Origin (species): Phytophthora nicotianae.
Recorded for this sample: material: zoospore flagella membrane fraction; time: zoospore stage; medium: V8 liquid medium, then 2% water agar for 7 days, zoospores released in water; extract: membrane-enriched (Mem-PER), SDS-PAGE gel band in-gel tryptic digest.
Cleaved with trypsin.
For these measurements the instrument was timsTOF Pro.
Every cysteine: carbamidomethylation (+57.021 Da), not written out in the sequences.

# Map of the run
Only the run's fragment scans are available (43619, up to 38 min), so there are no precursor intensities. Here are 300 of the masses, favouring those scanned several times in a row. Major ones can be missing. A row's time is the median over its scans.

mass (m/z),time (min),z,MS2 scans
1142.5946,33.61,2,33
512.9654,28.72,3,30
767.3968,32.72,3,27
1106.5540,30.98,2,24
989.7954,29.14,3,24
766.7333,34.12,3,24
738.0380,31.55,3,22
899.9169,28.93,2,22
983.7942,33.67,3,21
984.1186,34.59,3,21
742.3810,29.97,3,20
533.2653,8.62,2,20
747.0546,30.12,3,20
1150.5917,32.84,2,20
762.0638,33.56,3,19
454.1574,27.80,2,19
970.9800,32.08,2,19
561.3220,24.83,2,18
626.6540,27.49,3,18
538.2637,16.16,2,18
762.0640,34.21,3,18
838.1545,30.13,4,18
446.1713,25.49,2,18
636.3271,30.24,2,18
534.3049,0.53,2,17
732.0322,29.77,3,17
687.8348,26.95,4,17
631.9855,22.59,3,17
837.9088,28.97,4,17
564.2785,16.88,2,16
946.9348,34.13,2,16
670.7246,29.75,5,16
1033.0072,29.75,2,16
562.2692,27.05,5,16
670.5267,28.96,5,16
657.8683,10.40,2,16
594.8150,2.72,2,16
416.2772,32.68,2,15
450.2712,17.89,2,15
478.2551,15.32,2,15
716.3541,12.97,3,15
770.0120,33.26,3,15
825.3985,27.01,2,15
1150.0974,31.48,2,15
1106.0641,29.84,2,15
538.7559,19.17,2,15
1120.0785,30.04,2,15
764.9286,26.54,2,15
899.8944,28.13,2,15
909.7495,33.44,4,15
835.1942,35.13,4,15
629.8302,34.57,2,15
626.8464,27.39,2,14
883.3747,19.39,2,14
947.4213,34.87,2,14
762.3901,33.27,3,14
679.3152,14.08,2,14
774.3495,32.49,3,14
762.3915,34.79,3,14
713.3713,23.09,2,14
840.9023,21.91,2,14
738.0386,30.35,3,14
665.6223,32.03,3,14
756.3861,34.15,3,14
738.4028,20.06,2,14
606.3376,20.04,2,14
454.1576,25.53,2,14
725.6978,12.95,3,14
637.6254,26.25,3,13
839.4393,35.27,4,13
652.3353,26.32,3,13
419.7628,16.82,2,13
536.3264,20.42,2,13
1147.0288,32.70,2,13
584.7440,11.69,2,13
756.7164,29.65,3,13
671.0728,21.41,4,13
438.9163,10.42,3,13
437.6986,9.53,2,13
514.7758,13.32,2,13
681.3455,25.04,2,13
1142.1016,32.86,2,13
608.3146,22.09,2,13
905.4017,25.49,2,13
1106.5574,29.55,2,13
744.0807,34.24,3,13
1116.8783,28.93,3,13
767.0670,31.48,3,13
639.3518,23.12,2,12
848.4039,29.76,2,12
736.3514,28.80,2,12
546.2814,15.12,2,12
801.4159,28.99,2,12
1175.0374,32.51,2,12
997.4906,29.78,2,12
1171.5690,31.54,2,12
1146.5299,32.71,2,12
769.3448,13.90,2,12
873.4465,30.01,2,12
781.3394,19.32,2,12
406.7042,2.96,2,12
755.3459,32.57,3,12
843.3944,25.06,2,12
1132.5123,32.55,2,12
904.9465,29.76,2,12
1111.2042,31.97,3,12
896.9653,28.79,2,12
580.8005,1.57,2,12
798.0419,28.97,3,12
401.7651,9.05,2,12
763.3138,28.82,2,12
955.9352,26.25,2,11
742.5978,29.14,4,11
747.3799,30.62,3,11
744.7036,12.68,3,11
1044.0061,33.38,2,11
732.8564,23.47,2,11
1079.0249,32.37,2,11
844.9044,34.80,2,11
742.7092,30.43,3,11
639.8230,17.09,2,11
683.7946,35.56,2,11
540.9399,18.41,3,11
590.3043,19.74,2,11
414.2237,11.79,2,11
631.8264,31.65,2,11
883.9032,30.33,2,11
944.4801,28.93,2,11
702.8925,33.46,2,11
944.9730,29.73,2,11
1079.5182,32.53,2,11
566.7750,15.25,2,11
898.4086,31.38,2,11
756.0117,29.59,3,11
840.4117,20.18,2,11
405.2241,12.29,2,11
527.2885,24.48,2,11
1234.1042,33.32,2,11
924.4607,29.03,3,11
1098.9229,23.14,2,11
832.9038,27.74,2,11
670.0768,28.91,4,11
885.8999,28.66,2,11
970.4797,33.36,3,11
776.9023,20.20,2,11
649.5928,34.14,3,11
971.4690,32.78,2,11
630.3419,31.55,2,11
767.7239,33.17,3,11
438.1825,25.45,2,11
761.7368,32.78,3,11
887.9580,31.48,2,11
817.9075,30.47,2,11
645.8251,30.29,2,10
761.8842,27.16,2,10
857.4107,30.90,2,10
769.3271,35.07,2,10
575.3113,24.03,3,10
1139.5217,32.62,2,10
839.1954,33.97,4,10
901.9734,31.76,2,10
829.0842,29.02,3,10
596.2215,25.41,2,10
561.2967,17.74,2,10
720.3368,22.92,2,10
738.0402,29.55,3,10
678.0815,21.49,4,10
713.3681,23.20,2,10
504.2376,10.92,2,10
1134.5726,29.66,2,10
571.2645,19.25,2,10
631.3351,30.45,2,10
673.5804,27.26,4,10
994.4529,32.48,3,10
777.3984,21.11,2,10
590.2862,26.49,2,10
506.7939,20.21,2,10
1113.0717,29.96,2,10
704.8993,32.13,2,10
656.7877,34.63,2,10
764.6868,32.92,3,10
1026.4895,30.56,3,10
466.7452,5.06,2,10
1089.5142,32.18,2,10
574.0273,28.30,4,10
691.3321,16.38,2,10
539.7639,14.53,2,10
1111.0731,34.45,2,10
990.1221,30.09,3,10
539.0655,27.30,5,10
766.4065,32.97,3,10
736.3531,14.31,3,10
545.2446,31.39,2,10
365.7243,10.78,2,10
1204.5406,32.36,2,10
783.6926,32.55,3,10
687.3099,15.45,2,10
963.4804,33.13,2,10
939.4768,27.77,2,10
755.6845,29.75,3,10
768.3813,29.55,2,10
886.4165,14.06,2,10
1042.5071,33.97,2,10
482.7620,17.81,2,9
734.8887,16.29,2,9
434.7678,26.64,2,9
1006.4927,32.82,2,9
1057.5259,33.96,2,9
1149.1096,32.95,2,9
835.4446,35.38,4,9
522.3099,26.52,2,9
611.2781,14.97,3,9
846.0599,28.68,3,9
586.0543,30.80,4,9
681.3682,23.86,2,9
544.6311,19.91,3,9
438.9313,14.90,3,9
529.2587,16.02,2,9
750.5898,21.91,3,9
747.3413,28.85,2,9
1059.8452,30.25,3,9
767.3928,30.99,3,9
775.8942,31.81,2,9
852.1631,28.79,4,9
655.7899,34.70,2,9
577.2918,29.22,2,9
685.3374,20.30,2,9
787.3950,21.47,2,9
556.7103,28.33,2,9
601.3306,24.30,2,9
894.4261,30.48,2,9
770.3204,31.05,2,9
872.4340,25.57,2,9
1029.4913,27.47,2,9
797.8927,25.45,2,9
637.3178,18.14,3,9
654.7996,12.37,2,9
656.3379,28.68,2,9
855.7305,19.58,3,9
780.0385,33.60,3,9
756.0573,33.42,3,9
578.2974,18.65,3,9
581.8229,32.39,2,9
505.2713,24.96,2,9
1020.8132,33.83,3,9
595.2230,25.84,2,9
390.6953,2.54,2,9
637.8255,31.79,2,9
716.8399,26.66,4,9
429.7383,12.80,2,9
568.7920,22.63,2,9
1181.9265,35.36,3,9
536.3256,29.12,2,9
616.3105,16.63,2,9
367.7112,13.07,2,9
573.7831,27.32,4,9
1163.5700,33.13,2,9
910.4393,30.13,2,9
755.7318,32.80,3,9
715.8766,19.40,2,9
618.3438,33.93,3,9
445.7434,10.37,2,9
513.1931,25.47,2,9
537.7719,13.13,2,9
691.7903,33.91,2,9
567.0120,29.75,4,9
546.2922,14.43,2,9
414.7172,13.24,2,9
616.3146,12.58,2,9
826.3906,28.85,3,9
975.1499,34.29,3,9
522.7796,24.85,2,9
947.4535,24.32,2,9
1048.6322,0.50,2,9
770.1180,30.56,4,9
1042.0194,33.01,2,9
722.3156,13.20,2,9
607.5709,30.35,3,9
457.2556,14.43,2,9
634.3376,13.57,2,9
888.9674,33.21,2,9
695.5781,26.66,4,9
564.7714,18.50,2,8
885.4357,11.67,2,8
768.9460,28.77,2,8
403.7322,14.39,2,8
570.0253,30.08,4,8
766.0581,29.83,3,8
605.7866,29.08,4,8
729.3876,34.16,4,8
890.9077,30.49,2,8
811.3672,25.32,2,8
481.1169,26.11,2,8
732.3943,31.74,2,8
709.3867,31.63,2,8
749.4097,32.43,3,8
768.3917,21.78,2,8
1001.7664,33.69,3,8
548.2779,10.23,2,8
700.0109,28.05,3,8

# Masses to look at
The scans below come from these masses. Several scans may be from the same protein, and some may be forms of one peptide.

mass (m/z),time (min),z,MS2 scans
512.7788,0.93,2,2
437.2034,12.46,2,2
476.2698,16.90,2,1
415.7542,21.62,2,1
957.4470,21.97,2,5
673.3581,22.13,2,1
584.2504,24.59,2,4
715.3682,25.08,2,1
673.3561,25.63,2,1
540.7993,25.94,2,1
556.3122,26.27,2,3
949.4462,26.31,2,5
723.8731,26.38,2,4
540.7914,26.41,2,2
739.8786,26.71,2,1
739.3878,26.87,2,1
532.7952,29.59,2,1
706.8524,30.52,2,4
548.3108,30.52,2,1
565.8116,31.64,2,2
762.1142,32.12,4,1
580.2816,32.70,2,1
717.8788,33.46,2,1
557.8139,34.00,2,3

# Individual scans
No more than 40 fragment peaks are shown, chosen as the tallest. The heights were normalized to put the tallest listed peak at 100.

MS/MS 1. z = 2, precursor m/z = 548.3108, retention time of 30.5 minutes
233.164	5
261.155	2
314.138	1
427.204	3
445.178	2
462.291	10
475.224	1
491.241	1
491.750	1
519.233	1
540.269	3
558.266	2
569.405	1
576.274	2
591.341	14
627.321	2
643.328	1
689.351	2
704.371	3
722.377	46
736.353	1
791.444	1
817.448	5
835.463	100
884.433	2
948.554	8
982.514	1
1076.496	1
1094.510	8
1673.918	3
Potential peptides:
1. FIIMETTLK (confidence 99%)
Marked peaks:
835.46: y7
722.38: y6
591.34: y5
462.29: y4
948.55: y8
233.16: a2
817.45: y7-H2O
704.37: y6-H2O
261.16: b2
475.22: int. IMET

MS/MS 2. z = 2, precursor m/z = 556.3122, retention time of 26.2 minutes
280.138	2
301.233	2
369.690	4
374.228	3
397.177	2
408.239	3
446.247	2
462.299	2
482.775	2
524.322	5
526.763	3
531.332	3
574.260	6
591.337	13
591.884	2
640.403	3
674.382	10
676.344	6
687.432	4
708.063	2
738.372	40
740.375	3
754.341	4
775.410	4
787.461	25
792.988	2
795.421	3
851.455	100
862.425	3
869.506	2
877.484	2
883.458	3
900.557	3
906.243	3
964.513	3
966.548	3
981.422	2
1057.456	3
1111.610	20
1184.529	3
Against scan 1, this peptide measures about 16.00 Da heavier. The peaks in common include scan 1's y4 and y5. Moved by the same mass: scan 1's y6 to 738.37, y7 to 851.46.
Potential peptides:
1. FIIM[+15.9949]ETTLK (confidence 99%)
Marked peaks:
851.46: y7
738.37: y6
787.46: y7-CH4SO
1111.61: prec
591.34: y5
369.69: y6++
462.30: y4
482.78: y8++

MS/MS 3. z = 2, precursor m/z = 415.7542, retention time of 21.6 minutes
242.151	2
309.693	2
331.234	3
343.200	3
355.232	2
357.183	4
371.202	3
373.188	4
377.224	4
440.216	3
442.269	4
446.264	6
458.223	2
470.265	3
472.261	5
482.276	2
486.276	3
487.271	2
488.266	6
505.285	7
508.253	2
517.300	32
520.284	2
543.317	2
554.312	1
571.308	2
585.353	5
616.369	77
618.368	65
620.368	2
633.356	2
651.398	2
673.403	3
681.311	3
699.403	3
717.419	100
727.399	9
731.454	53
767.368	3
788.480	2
Potential peptides:
1. LTVADALK (confidence 95%)
Marked peaks:
717.42: y7
616.37: y6
517.30: y5
446.26: y4
699.40: y7-H2O
331.23: y3
571.31: b6
543.32: a6

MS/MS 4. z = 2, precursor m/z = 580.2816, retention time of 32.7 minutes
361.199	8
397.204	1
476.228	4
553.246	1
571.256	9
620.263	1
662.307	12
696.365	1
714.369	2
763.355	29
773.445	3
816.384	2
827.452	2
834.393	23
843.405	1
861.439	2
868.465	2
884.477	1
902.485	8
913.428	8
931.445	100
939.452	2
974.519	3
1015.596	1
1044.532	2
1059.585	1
Potential peptides:
1. DLPATWDWR (confidence 99%)
Marked peaks:
931.45: y7
763.36: y5
834.39: y6
662.31: y4
571.26: int. PATWD
361.20: y2
913.43: y7-H2O
476.23: y3
816.38: y6-H2O
1044.53: y8

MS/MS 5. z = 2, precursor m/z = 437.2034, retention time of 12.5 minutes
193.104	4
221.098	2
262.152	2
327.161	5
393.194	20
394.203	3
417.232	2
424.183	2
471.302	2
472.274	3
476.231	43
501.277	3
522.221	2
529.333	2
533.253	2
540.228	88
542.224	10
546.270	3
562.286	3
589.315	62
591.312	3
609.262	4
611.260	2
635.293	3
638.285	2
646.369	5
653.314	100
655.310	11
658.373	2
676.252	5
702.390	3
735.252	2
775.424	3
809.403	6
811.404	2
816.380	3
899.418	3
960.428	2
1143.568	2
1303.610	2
Potential peptides:
1. GYIM[+15.9949]MSR (confidence 99%)
Marked peaks:
653.31: y5
540.23: y4
589.32: y5-CH4SO
476.23: y4-CH4SO
393.19: y3
327.16: y5++
635.29: b6-CH4SO
816.38: y6
262.15: y2
522.22: y4-H2O

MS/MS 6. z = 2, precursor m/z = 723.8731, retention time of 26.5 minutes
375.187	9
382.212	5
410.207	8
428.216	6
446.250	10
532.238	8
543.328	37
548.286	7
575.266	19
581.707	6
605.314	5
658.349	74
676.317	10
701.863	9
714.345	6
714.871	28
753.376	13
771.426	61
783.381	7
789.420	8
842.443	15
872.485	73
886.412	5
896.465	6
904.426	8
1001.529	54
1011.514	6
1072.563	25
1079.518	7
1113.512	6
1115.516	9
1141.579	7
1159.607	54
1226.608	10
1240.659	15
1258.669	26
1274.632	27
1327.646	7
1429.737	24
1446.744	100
Potential peptides:
1. TSVSAETIDPLSAR (confidence 99%)
Marked peaks:
1446.74: prec
658.35: y6
872.49: y8
771.43: y7
1001.53: y9
1159.61: y11
543.33: y5
714.87: prec-H2O++
1258.67: y12
1072.56: y10
575.27: b6
1240.66: y12-H2O
676.32: b7
375.19: b4
904.43: b9
1141.58: y11-H2O
428.22: b5-H2O
886.41: b9-H2O

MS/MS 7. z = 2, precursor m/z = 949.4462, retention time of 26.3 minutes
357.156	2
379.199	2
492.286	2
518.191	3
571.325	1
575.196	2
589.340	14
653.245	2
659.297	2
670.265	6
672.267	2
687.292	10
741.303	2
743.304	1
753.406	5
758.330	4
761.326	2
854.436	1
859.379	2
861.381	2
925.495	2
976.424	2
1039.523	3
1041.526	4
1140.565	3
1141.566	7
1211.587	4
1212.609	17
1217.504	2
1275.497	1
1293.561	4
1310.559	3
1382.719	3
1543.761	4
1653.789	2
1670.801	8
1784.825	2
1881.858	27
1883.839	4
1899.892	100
Potential peptides:
1. NNQCGIATDATYPIMTK (confidence 90%)
Marked peaks:
589.34: y5
687.29: b6
670.27: b6-NH3
758.33: b7
1211.59: y11
1039.52: y9
1140.57: y10
859.38: b8
659.30: a6
379.20: y3
741.30: b7-NH3
357.16: b3
492.29: y4
571.33: y5-H2O

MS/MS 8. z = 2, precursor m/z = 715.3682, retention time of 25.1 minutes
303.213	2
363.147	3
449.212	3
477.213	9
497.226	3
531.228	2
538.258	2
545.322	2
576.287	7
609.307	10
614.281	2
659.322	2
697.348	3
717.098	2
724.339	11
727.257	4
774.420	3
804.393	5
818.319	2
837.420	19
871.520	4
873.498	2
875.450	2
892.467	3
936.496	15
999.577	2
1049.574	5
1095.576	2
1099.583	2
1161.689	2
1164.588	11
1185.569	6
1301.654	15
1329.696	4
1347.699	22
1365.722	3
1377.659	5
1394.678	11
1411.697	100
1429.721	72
Potential peptides:
1. QHDIVLDAM[+15.9949]FPK (confidence 99%)
Marked peaks:
1429.72: prec
837.42: y7
936.50: y8
1301.65: y11
1164.59: y10
724.34: y6
609.31: y5
477.21: b4-NH3
576.29: b5-NH3
804.39: b7-NH3
1049.57: y9
892.47: b8
363.15: b3-H2O

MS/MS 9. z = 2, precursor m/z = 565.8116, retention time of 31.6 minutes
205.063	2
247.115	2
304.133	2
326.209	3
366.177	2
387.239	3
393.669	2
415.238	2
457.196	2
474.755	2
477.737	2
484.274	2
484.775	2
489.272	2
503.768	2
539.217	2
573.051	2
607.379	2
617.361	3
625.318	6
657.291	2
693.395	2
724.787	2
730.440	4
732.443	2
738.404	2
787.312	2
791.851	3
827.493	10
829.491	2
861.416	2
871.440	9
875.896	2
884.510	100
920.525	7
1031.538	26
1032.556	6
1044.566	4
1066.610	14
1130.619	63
Potential peptides:
1. VM[+15.9949]GPLEDILK (confidence 99%)
Marked peaks:
884.51: y8
1130.62: prec
1031.54: y9
827.49: y7
871.44: b8
625.32: b6-H2O
730.44: y6
617.36: y5
247.12: b2
304.13: b3

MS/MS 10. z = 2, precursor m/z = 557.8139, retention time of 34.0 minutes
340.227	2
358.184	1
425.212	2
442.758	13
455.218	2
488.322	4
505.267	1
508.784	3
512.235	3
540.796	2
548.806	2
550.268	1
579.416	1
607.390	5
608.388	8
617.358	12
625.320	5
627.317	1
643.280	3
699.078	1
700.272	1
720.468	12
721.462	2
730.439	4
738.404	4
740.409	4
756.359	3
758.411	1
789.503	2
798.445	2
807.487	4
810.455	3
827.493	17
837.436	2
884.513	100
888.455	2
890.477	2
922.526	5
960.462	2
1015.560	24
Compared with scan 9, this peptide measures about 16.00 Da lighter. Shared peaks include that scan's y5, y6, y7 and y8. Shifted by that mass: that scan's y9 to 1015.56.
Potential peptides:
1. VMGPLEDILK (confidence 99%)
Marked peaks:
884.51: y8
1015.56: y9
827.49: y7
442.76: y8++
617.36: y5
730.44: y6
810.46: y7-NH3
548.81: prec-H2O++
837.44: b8-H2O
455.22: int. PLED
627.32: b6

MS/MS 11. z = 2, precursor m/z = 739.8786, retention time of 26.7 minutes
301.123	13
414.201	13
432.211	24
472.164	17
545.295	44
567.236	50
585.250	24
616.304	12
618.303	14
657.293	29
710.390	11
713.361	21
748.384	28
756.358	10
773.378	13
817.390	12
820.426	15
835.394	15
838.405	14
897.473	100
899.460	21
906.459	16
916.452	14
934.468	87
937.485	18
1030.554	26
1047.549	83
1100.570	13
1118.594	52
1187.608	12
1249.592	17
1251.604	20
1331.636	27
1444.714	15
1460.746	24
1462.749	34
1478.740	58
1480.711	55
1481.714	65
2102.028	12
Potential peptides:
1. NIDKYNSVIANN[+0.9840]I (confidence 60%)
2. NIDKYNSVIAN[+0.9840]NI (confidence 30%)
Marked peaks for the first candidate:
934.47: b8
1047.55: b9
1118.59: b10
545.30: y5
432.21: y4
835.39: b7
916.45: b8-H2O
414.20: y4-H2O
1100.57: b10-H2O
817.39: b7-H2O
616.30: b5-H2O

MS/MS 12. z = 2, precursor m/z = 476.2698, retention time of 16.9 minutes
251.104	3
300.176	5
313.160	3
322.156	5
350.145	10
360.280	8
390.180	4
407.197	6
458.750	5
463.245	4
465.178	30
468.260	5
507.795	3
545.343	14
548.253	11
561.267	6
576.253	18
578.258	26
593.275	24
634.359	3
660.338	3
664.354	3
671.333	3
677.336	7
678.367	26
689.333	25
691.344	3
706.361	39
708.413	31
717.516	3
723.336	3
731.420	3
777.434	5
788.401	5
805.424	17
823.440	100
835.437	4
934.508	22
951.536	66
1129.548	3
Potential peptides:
1. KDYWLVK (confidence 99%)
Marked peaks:
823.44: y6
951.54: prec
706.36: b5
708.41: y5
465.18: int. DYW
678.37: a5
689.33: b5-NH3
593.28: b4
576.25: b4-NH3
805.42: b6
545.34: y4
407.20: b3
788.40: b6-NH3
777.43: a6

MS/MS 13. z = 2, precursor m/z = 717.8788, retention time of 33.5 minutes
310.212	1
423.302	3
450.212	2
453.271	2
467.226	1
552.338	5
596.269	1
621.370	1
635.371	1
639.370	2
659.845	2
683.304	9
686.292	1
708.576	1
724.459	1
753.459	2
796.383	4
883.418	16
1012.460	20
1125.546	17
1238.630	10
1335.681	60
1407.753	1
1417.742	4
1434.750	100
Potential peptides:
1. VPLLESLSEYER (confidence 99%)
Marked peaks:
1434.75: prec
1335.68: y11
1012.46: y8
1125.55: y9
883.42: y7
1238.63: y10
683.30: y5
552.34: b5
796.38: y6
423.30: b4
453.27: int. PLLE
639.37: b6
467.23: y3
310.21: b3
596.27: y4

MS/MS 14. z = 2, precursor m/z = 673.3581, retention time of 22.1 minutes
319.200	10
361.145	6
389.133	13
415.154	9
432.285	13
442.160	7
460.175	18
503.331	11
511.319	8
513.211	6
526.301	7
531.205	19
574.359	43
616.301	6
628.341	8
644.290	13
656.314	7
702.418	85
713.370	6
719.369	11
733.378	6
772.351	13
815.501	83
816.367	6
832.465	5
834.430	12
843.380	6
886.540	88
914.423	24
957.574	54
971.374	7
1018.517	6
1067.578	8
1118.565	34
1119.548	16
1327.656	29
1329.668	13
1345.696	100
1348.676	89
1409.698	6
Potential peptides:
1. SGDEAALQAAIATK (confidence 99%)
Marked peaks:
1345.70: prec
886.54: y9
702.42: y7
815.50: y8
957.57: y10
574.36: y6
914.42: b10
531.21: b6
460.18: b5
389.13: b4
432.29: y4
772.35: b8
644.29: b7
319.20: y3
442.16: b5-H2O
616.30: a7
843.38: b9

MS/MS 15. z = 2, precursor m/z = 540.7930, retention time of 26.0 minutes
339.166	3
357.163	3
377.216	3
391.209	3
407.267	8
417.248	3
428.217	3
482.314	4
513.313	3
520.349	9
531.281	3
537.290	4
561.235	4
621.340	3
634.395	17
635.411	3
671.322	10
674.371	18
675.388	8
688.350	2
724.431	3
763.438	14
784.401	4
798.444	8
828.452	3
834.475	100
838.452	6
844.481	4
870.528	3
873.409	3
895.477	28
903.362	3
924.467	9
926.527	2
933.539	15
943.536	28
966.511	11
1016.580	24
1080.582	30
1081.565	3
Potential peptides:
1. M[+15.9949]VAENILFK (confidence 99%)
Marked peaks:
834.48: y7
1080.58: prec
634.40: y5
933.54: y8
763.44: y6
520.35: y4
407.27: y3
561.24: b5
428.22: int. AENI

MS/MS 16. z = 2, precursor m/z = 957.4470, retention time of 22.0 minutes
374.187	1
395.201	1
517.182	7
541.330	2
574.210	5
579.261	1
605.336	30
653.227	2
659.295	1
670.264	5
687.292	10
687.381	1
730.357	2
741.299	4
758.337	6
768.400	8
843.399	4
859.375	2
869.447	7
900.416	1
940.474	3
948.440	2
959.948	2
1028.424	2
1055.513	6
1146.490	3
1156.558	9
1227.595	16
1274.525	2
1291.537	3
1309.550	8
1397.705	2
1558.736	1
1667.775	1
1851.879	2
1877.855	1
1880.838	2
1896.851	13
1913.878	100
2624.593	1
Compared with scan 7, this peptide measures about 16.00 Da heavier. The peaks in common include scan 7's b6, b7 and b8. Shifted by that mass: that scan's y3 to 395.20, y5 to 605.34, y9 to 1055.51, y10 to 1156.56, y11 to 1227.60.
Potential peptides:
1. NNQCGIATDATYPIM[+15.9949]TK (confidence 99%)
Marked peaks:
1913.88: prec
605.34: y5
1227.60: y11
687.29: b6
1156.56: y10
768.40: y6
1309.55: b12
869.45: y7
517.18: b4
1055.51: y9
758.34: b7
670.26: b6-NH3
574.21: b5
741.30: b7-NH3
843.40: y15++
940.47: y8
1146.49: b11
1291.54: b12-H2O
1397.71: y13
859.38: b8
1028.42: b10-NH3
948.44: prec-H2O++
659.30: a6
900.42: y16++
395.20: y3
1667.78: y15-H2O

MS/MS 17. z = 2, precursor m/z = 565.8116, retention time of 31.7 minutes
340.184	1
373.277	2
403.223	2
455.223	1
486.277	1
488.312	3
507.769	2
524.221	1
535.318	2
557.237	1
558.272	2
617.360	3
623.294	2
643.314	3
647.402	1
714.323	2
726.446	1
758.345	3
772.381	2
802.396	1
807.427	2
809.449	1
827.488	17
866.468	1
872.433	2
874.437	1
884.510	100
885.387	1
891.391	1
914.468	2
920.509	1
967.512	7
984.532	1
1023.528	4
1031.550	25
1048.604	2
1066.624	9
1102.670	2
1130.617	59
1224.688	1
Same precursor as scan 9 and at about the same time. The peaks in common include that scan's y5, y7, y8 and y9.
Potential peptides:
1. VM[+15.9949]GPLEDILK (confidence 99%)
Marked peaks:
884.51: y8
1130.62: prec
1031.55: y9
827.49: y7
488.31: y4
758.35: b7
643.31: b6
617.36: y5
373.28: y3
507.77: y9-NH3++
807.43: b8-CH4SO
920.51: b9-CH4SO

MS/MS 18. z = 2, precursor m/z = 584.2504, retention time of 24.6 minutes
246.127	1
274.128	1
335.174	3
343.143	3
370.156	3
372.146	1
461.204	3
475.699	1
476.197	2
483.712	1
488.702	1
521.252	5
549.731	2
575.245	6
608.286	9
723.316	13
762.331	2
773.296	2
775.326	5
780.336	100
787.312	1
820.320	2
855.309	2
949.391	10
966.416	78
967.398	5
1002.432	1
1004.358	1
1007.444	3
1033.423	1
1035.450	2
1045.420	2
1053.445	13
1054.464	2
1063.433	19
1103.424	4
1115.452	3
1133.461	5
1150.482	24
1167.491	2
Potential peptides:
1. NSWGDSWGMK (confidence 99%)
Marked peaks:
780.34: y7
966.42: y8
723.32: y6
1053.45: y9
949.39: y8-NH3
608.29: y5
575.25: prec-H2O++
521.25: y4
370.16: b3-H2O
335.17: y3
1167.49: prec
762.33: y7-H2O
1004.36: b9-NH3
483.71: y8++

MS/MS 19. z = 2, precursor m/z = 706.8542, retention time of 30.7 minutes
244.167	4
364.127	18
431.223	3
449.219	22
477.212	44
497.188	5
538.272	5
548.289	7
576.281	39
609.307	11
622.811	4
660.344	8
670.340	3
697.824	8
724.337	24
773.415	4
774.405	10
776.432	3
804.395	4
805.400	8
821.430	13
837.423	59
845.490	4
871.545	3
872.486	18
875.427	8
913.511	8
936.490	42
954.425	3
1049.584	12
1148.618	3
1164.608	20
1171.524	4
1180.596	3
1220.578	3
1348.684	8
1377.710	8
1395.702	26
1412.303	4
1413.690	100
Relative to scan 8, the neutral mass is about 17.03 Da lighter. Shared peaks include scan 8's y5, y6, y7, y8, y9 and y10. Shifted by that mass: scan 8's b8 to 875.43.
Potential peptides:
1. [-17.0265]-QHDIVLDAM[+15.9949]FPK (confidence 99%)
Marked peaks:
837.42: y7
477.21: b4
936.49: y8
576.28: b5
724.34: y6
449.22: a4
1164.61: y10
364.13: b3
1049.58: y9
609.31: y5
875.43: b8
548.29: a5
538.27: y4
804.40: b7
244.17: y2

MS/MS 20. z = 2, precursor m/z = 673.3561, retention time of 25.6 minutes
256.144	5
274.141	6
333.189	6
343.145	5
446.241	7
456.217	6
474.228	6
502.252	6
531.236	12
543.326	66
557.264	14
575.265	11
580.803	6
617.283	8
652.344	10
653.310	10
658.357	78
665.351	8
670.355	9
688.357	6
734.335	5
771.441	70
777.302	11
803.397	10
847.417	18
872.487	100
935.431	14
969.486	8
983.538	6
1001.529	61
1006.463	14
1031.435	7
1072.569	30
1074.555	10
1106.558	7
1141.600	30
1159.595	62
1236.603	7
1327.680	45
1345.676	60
Compared with scan 6, the neutral mass is about 101.03 Da lighter. Recurring here: scan 6's y5, y6, y7, y8, y9, y10 and y11. Shifted by that mass: scan 6's b6 to 474.23 (b5 here).
Potential peptides:
1. SVSAETIDPLSAR (confidence 99%)
Marked peaks:
872.49: y8
658.36: y6
771.44: y7
543.33: y5
1159.60: y11
1001.53: y9
1072.57: y10
1141.60: y11-H2O
557.26: b6-H2O
575.27: b6
456.22: b5-H2O
333.19: y3
474.23: b5
274.14: b3
688.36: b7

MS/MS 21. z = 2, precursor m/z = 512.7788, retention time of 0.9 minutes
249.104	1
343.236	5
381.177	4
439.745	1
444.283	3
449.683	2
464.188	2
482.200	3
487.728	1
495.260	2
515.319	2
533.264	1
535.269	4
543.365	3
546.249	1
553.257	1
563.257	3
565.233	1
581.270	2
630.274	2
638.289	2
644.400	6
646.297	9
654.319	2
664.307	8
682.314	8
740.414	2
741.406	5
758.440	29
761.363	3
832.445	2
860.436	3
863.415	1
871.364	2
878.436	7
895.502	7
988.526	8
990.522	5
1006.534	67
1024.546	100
Potential peptides:
1. EHNTVTPVK (confidence 99%)
Marked peaks:
1024.55: prec
758.44: y7
682.31: b6
664.31: b6-H2O
878.44: b8
895.50: y8
644.40: y6
343.24: y3
563.26: b5-H2O
761.36: b7-H2O
860.44: b8-H2O
444.28: y4
482.20: b4
464.19: b4-H2O
581.27: b5
654.32: a6
439.75: y8-NH3++

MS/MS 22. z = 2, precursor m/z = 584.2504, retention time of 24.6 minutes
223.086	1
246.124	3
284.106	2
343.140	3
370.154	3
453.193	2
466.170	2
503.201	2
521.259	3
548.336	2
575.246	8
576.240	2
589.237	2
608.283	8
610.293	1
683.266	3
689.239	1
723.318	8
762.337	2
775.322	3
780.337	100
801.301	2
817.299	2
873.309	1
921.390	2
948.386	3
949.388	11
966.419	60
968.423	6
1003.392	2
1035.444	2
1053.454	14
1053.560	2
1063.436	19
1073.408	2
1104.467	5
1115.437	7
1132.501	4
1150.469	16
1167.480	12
Same precursor as scan 18 and at about the same time. The peaks in common include that scan's y4, y5, y6, y7, y8 and y9.
Potential peptides:
1. NSWGDSWGMK (confidence 99%)
Marked peaks:
780.34: y7
966.42: y8
1053.45: y9
949.39: y8-NH3
608.28: y5
575.25: prec-H2O++
723.32: y6
521.26: y4
370.15: b3-H2O
762.34: y7-H2O
1003.39: b9-H2O
1035.44: y9-H2O
873.31: b8-NH3

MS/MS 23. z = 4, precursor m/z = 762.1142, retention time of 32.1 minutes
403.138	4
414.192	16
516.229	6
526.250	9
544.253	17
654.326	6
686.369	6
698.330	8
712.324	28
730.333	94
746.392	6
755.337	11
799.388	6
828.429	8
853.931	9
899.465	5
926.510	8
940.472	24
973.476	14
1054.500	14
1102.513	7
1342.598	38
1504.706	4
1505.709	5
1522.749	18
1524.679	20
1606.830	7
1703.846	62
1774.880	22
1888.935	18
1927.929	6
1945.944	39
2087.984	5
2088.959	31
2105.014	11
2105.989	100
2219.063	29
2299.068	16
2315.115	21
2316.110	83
Potential peptides:
1. HGVYSWPLCGNAPDALDHGVAAAGYGVYK (confidence 90%)
Marked peaks:
2105.99: y21
730.33: b6
2316.11: y23
1703.85: y17
1945.94: y20
1342.60: b12
2088.96: y21-NH3
2219.06: y22
712.32: b6-H2O
940.47: b8
1774.88: y18
1888.94: y19
544.25: b5
414.19: b7++
2299.07: y23-NH3
973.48: y20++
828.43: y8
746.39: y15++
1927.93: y20-H2O
654.33: y13++
2087.98: y21-H2O
899.47: y9
403.14: int. CGNA

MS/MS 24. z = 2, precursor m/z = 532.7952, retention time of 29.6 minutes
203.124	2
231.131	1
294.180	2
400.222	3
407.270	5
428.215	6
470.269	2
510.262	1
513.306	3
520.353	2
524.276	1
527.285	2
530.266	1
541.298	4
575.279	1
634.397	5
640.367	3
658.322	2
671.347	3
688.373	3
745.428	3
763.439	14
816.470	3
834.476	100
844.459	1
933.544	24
Relative to scan 15, the neutral mass is about 16.00 Da lighter. Recurring here: scan 15's y3, y4, y5, y6, y7 and y8.
Potential peptides:
1. MVAENILFK (confidence 99%)
Marked peaks:
834.48: y7
933.54: y8
763.44: y6
428.22: int. AENI
407.27: y3
634.40: y5
816.47: y7-H2O
745.43: y6-H2O
294.18: y2
203.12: a2
658.32: b6
520.35: y4
524.28: prec-NH3++

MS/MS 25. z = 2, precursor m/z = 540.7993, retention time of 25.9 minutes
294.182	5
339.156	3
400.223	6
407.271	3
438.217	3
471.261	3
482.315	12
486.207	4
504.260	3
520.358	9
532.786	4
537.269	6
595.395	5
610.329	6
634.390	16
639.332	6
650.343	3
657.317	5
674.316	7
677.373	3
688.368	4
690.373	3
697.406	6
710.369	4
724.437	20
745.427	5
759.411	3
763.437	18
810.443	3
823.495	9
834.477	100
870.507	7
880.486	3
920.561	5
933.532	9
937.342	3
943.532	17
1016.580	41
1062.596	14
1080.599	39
Same precursor as scan 15 and at about the same time. Shared peaks include that scan's y3, y4, y5, y6, y7 and y8.
Potential peptides:
1. M[+15.9949]VAENILFK (confidence 90%)
Marked peaks:
834.48: y7
763.44: y6
634.39: y5
933.53: y8
520.36: y4
674.32: b6
745.43: y6-H2O
294.18: y2
407.27: y3

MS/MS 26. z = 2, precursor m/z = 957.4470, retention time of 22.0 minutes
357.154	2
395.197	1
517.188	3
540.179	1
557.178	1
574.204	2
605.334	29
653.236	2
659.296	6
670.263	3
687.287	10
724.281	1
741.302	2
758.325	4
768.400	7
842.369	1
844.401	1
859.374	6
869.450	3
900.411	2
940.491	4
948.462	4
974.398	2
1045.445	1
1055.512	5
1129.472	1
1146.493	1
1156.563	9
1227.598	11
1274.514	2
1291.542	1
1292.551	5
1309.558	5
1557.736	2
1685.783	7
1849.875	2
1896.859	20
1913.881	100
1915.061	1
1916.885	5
The same precursor as scan 16 and at about the same time. Recurring here: that scan's y5, y6, y7, y8, y9, y10, y11 and y16++.
Potential peptides:
1. NNQCGIATDATYPIM[+15.9949]TK (confidence 99%)
Marked peaks:
1913.88: prec
605.33: y5
1227.60: y11
687.29: b6
1156.56: y10
1685.78: y15
768.40: y6
659.30: a6
859.37: b8
1055.51: y9
1309.56: b12
940.49: y8
758.33: b7
670.26: b6-NH3
869.45: y7
517.19: b4
741.30: b7-NH3
357.15: b3
1557.74: y14
900.41: y16++
574.20: b5
974.40: b9
1291.54: b12-H2O
395.20: y3
1129.47: b11-NH3
557.18: b5-NH3
1146.49: b11
1045.45: b10

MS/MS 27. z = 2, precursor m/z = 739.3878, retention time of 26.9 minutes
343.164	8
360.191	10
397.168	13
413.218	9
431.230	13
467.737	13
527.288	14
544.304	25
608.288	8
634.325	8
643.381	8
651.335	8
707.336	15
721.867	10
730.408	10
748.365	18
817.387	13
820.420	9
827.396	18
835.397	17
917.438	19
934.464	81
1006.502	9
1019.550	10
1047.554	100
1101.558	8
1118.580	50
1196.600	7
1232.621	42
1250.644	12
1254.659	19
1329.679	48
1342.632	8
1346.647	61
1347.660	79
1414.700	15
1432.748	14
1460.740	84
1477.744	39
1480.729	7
Potential peptides:
1. NIDKYNSVIANNI (confidence 99%)
Marked peaks:
1047.55: b9
934.46: b8
1347.66: b12 iso1
1346.65: b12
1118.58: b10
1232.62: b11
544.30: y5
917.44: b8-NH3
748.37: b6
835.40: b7
527.29: y5-NH3
817.39: b7-H2O
431.23: y4
467.74: b8++
1250.64: y11
1019.55: a9
360.19: y3
730.41: y7
413.22: y4-H2O
1101.56: b10-NH3
343.16: b3
634.33: b5
643.38: y6

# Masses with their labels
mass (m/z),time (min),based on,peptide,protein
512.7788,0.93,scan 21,EHNTVTPVK,Cathepsin cysteine protease (A0A0W8BVF0)
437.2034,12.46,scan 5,GYIM[+15.9949]MSR,Cathepsin cysteine protease (A0A0W8BVF0)
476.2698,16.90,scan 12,KDYWLVK,Cathepsin cysteine protease (A0A0W8BVF0)
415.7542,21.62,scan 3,LTVADALK,cAMP-dependent protein kinase regulatory subunit (W2MD97)
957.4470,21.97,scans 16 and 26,NNQCGIATDATYPIM[+15.9949]TK,Cathepsin cysteine protease (A0A0W8BVF0)
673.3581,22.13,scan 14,SGDEAALQAAIATK,Cathepsin cysteine protease (A0A0W8BVF0)
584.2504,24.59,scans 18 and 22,NSWGDSWGMK,Cathepsin cysteine protease (A0A0W8BVF0)
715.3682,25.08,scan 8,QHDIVLDAM[+15.9949]FPK,cAMP-dependent protein kinase regulatory subunit (W2MD97)
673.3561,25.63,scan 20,SVSAETIDPLSAR,cAMP-dependent protein kinase regulatory subunit (W2MD97)
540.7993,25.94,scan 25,M[+15.9949]VAENILFK,cAMP-dependent protein kinase regulatory subunit (W2MD97)
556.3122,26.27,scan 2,FIIM[+15.9949]ETTLK,cAMP-dependent protein kinase regulatory subunit (W2MD97)
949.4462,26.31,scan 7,NNQCGIATDATYPIMTK,Cathepsin cysteine protease (A0A0W8BVF0)
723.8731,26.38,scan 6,TSVSAETIDPLSAR,cAMP-dependent protein kinase regulatory subunit (W2MD97)
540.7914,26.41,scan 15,M[+15.9949]VAENILFK,cAMP-dependent protein kinase regulatory subunit (W2MD97)
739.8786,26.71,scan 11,NIDKYNSVIANN[+0.9840]I (site uncertain),cAMP-dependent protein kinase regulatory subunit (W2MD97)
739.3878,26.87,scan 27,NIDKYNSVIANNI,cAMP-dependent protein kinase regulatory subunit (W2MD97)
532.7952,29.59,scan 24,MVAENILFK,cAMP-dependent protein kinase regulatory subunit (W2MD97)
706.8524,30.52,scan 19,[-17.0265]-QHDIVLDAM[+15.9949]FPK,cAMP-dependent protein kinase regulatory subunit (W2MD97)
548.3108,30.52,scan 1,FIIMETTLK,cAMP-dependent protein kinase regulatory subunit (W2MD97)
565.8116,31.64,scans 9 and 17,VM[+15.9949]GPLEDILK,cAMP-dependent protein kinase regulatory subunit (W2MD97)
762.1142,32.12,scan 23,HGVYSWPLCGNAPDALDHGVAAAGYGVYK,Cathepsin cysteine protease (A0A0W8BVF0)
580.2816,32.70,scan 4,DLPATWDWR,Cathepsin cysteine protease (A0A0W8BVF0)
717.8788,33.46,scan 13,VPLLESLSEYER,cAMP-dependent protein kinase regulatory subunit (W2MD97)
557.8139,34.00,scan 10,VMGPLEDILK,cAMP-dependent protein kinase regulatory subunit (W2MD97)

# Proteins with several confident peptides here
- Scans 1, 2, 3, 6, 8, 9, 10, 11, 13, 15, 17, 19, 20, 24, 25 and 27: 9 peptides of cAMP-dependent protein kinase regulatory subunit (AM587_10007020, W2MD97). These scans cover residues 111-124, 144-152, 158-169, 246-254, 266-285, 371-380 and 382-394 of its 394 residues.
- Scans 4, 5, 7, 12, 14, 16, 18, 21, 22, 23 and 26: 8 peptides of Cathepsin cysteine protease (AM587_10005419, A0A0W8BVF0). These scans cover residues 132-149, 252-265, 284-312, 314-337 and 340-356 of its 377 residues.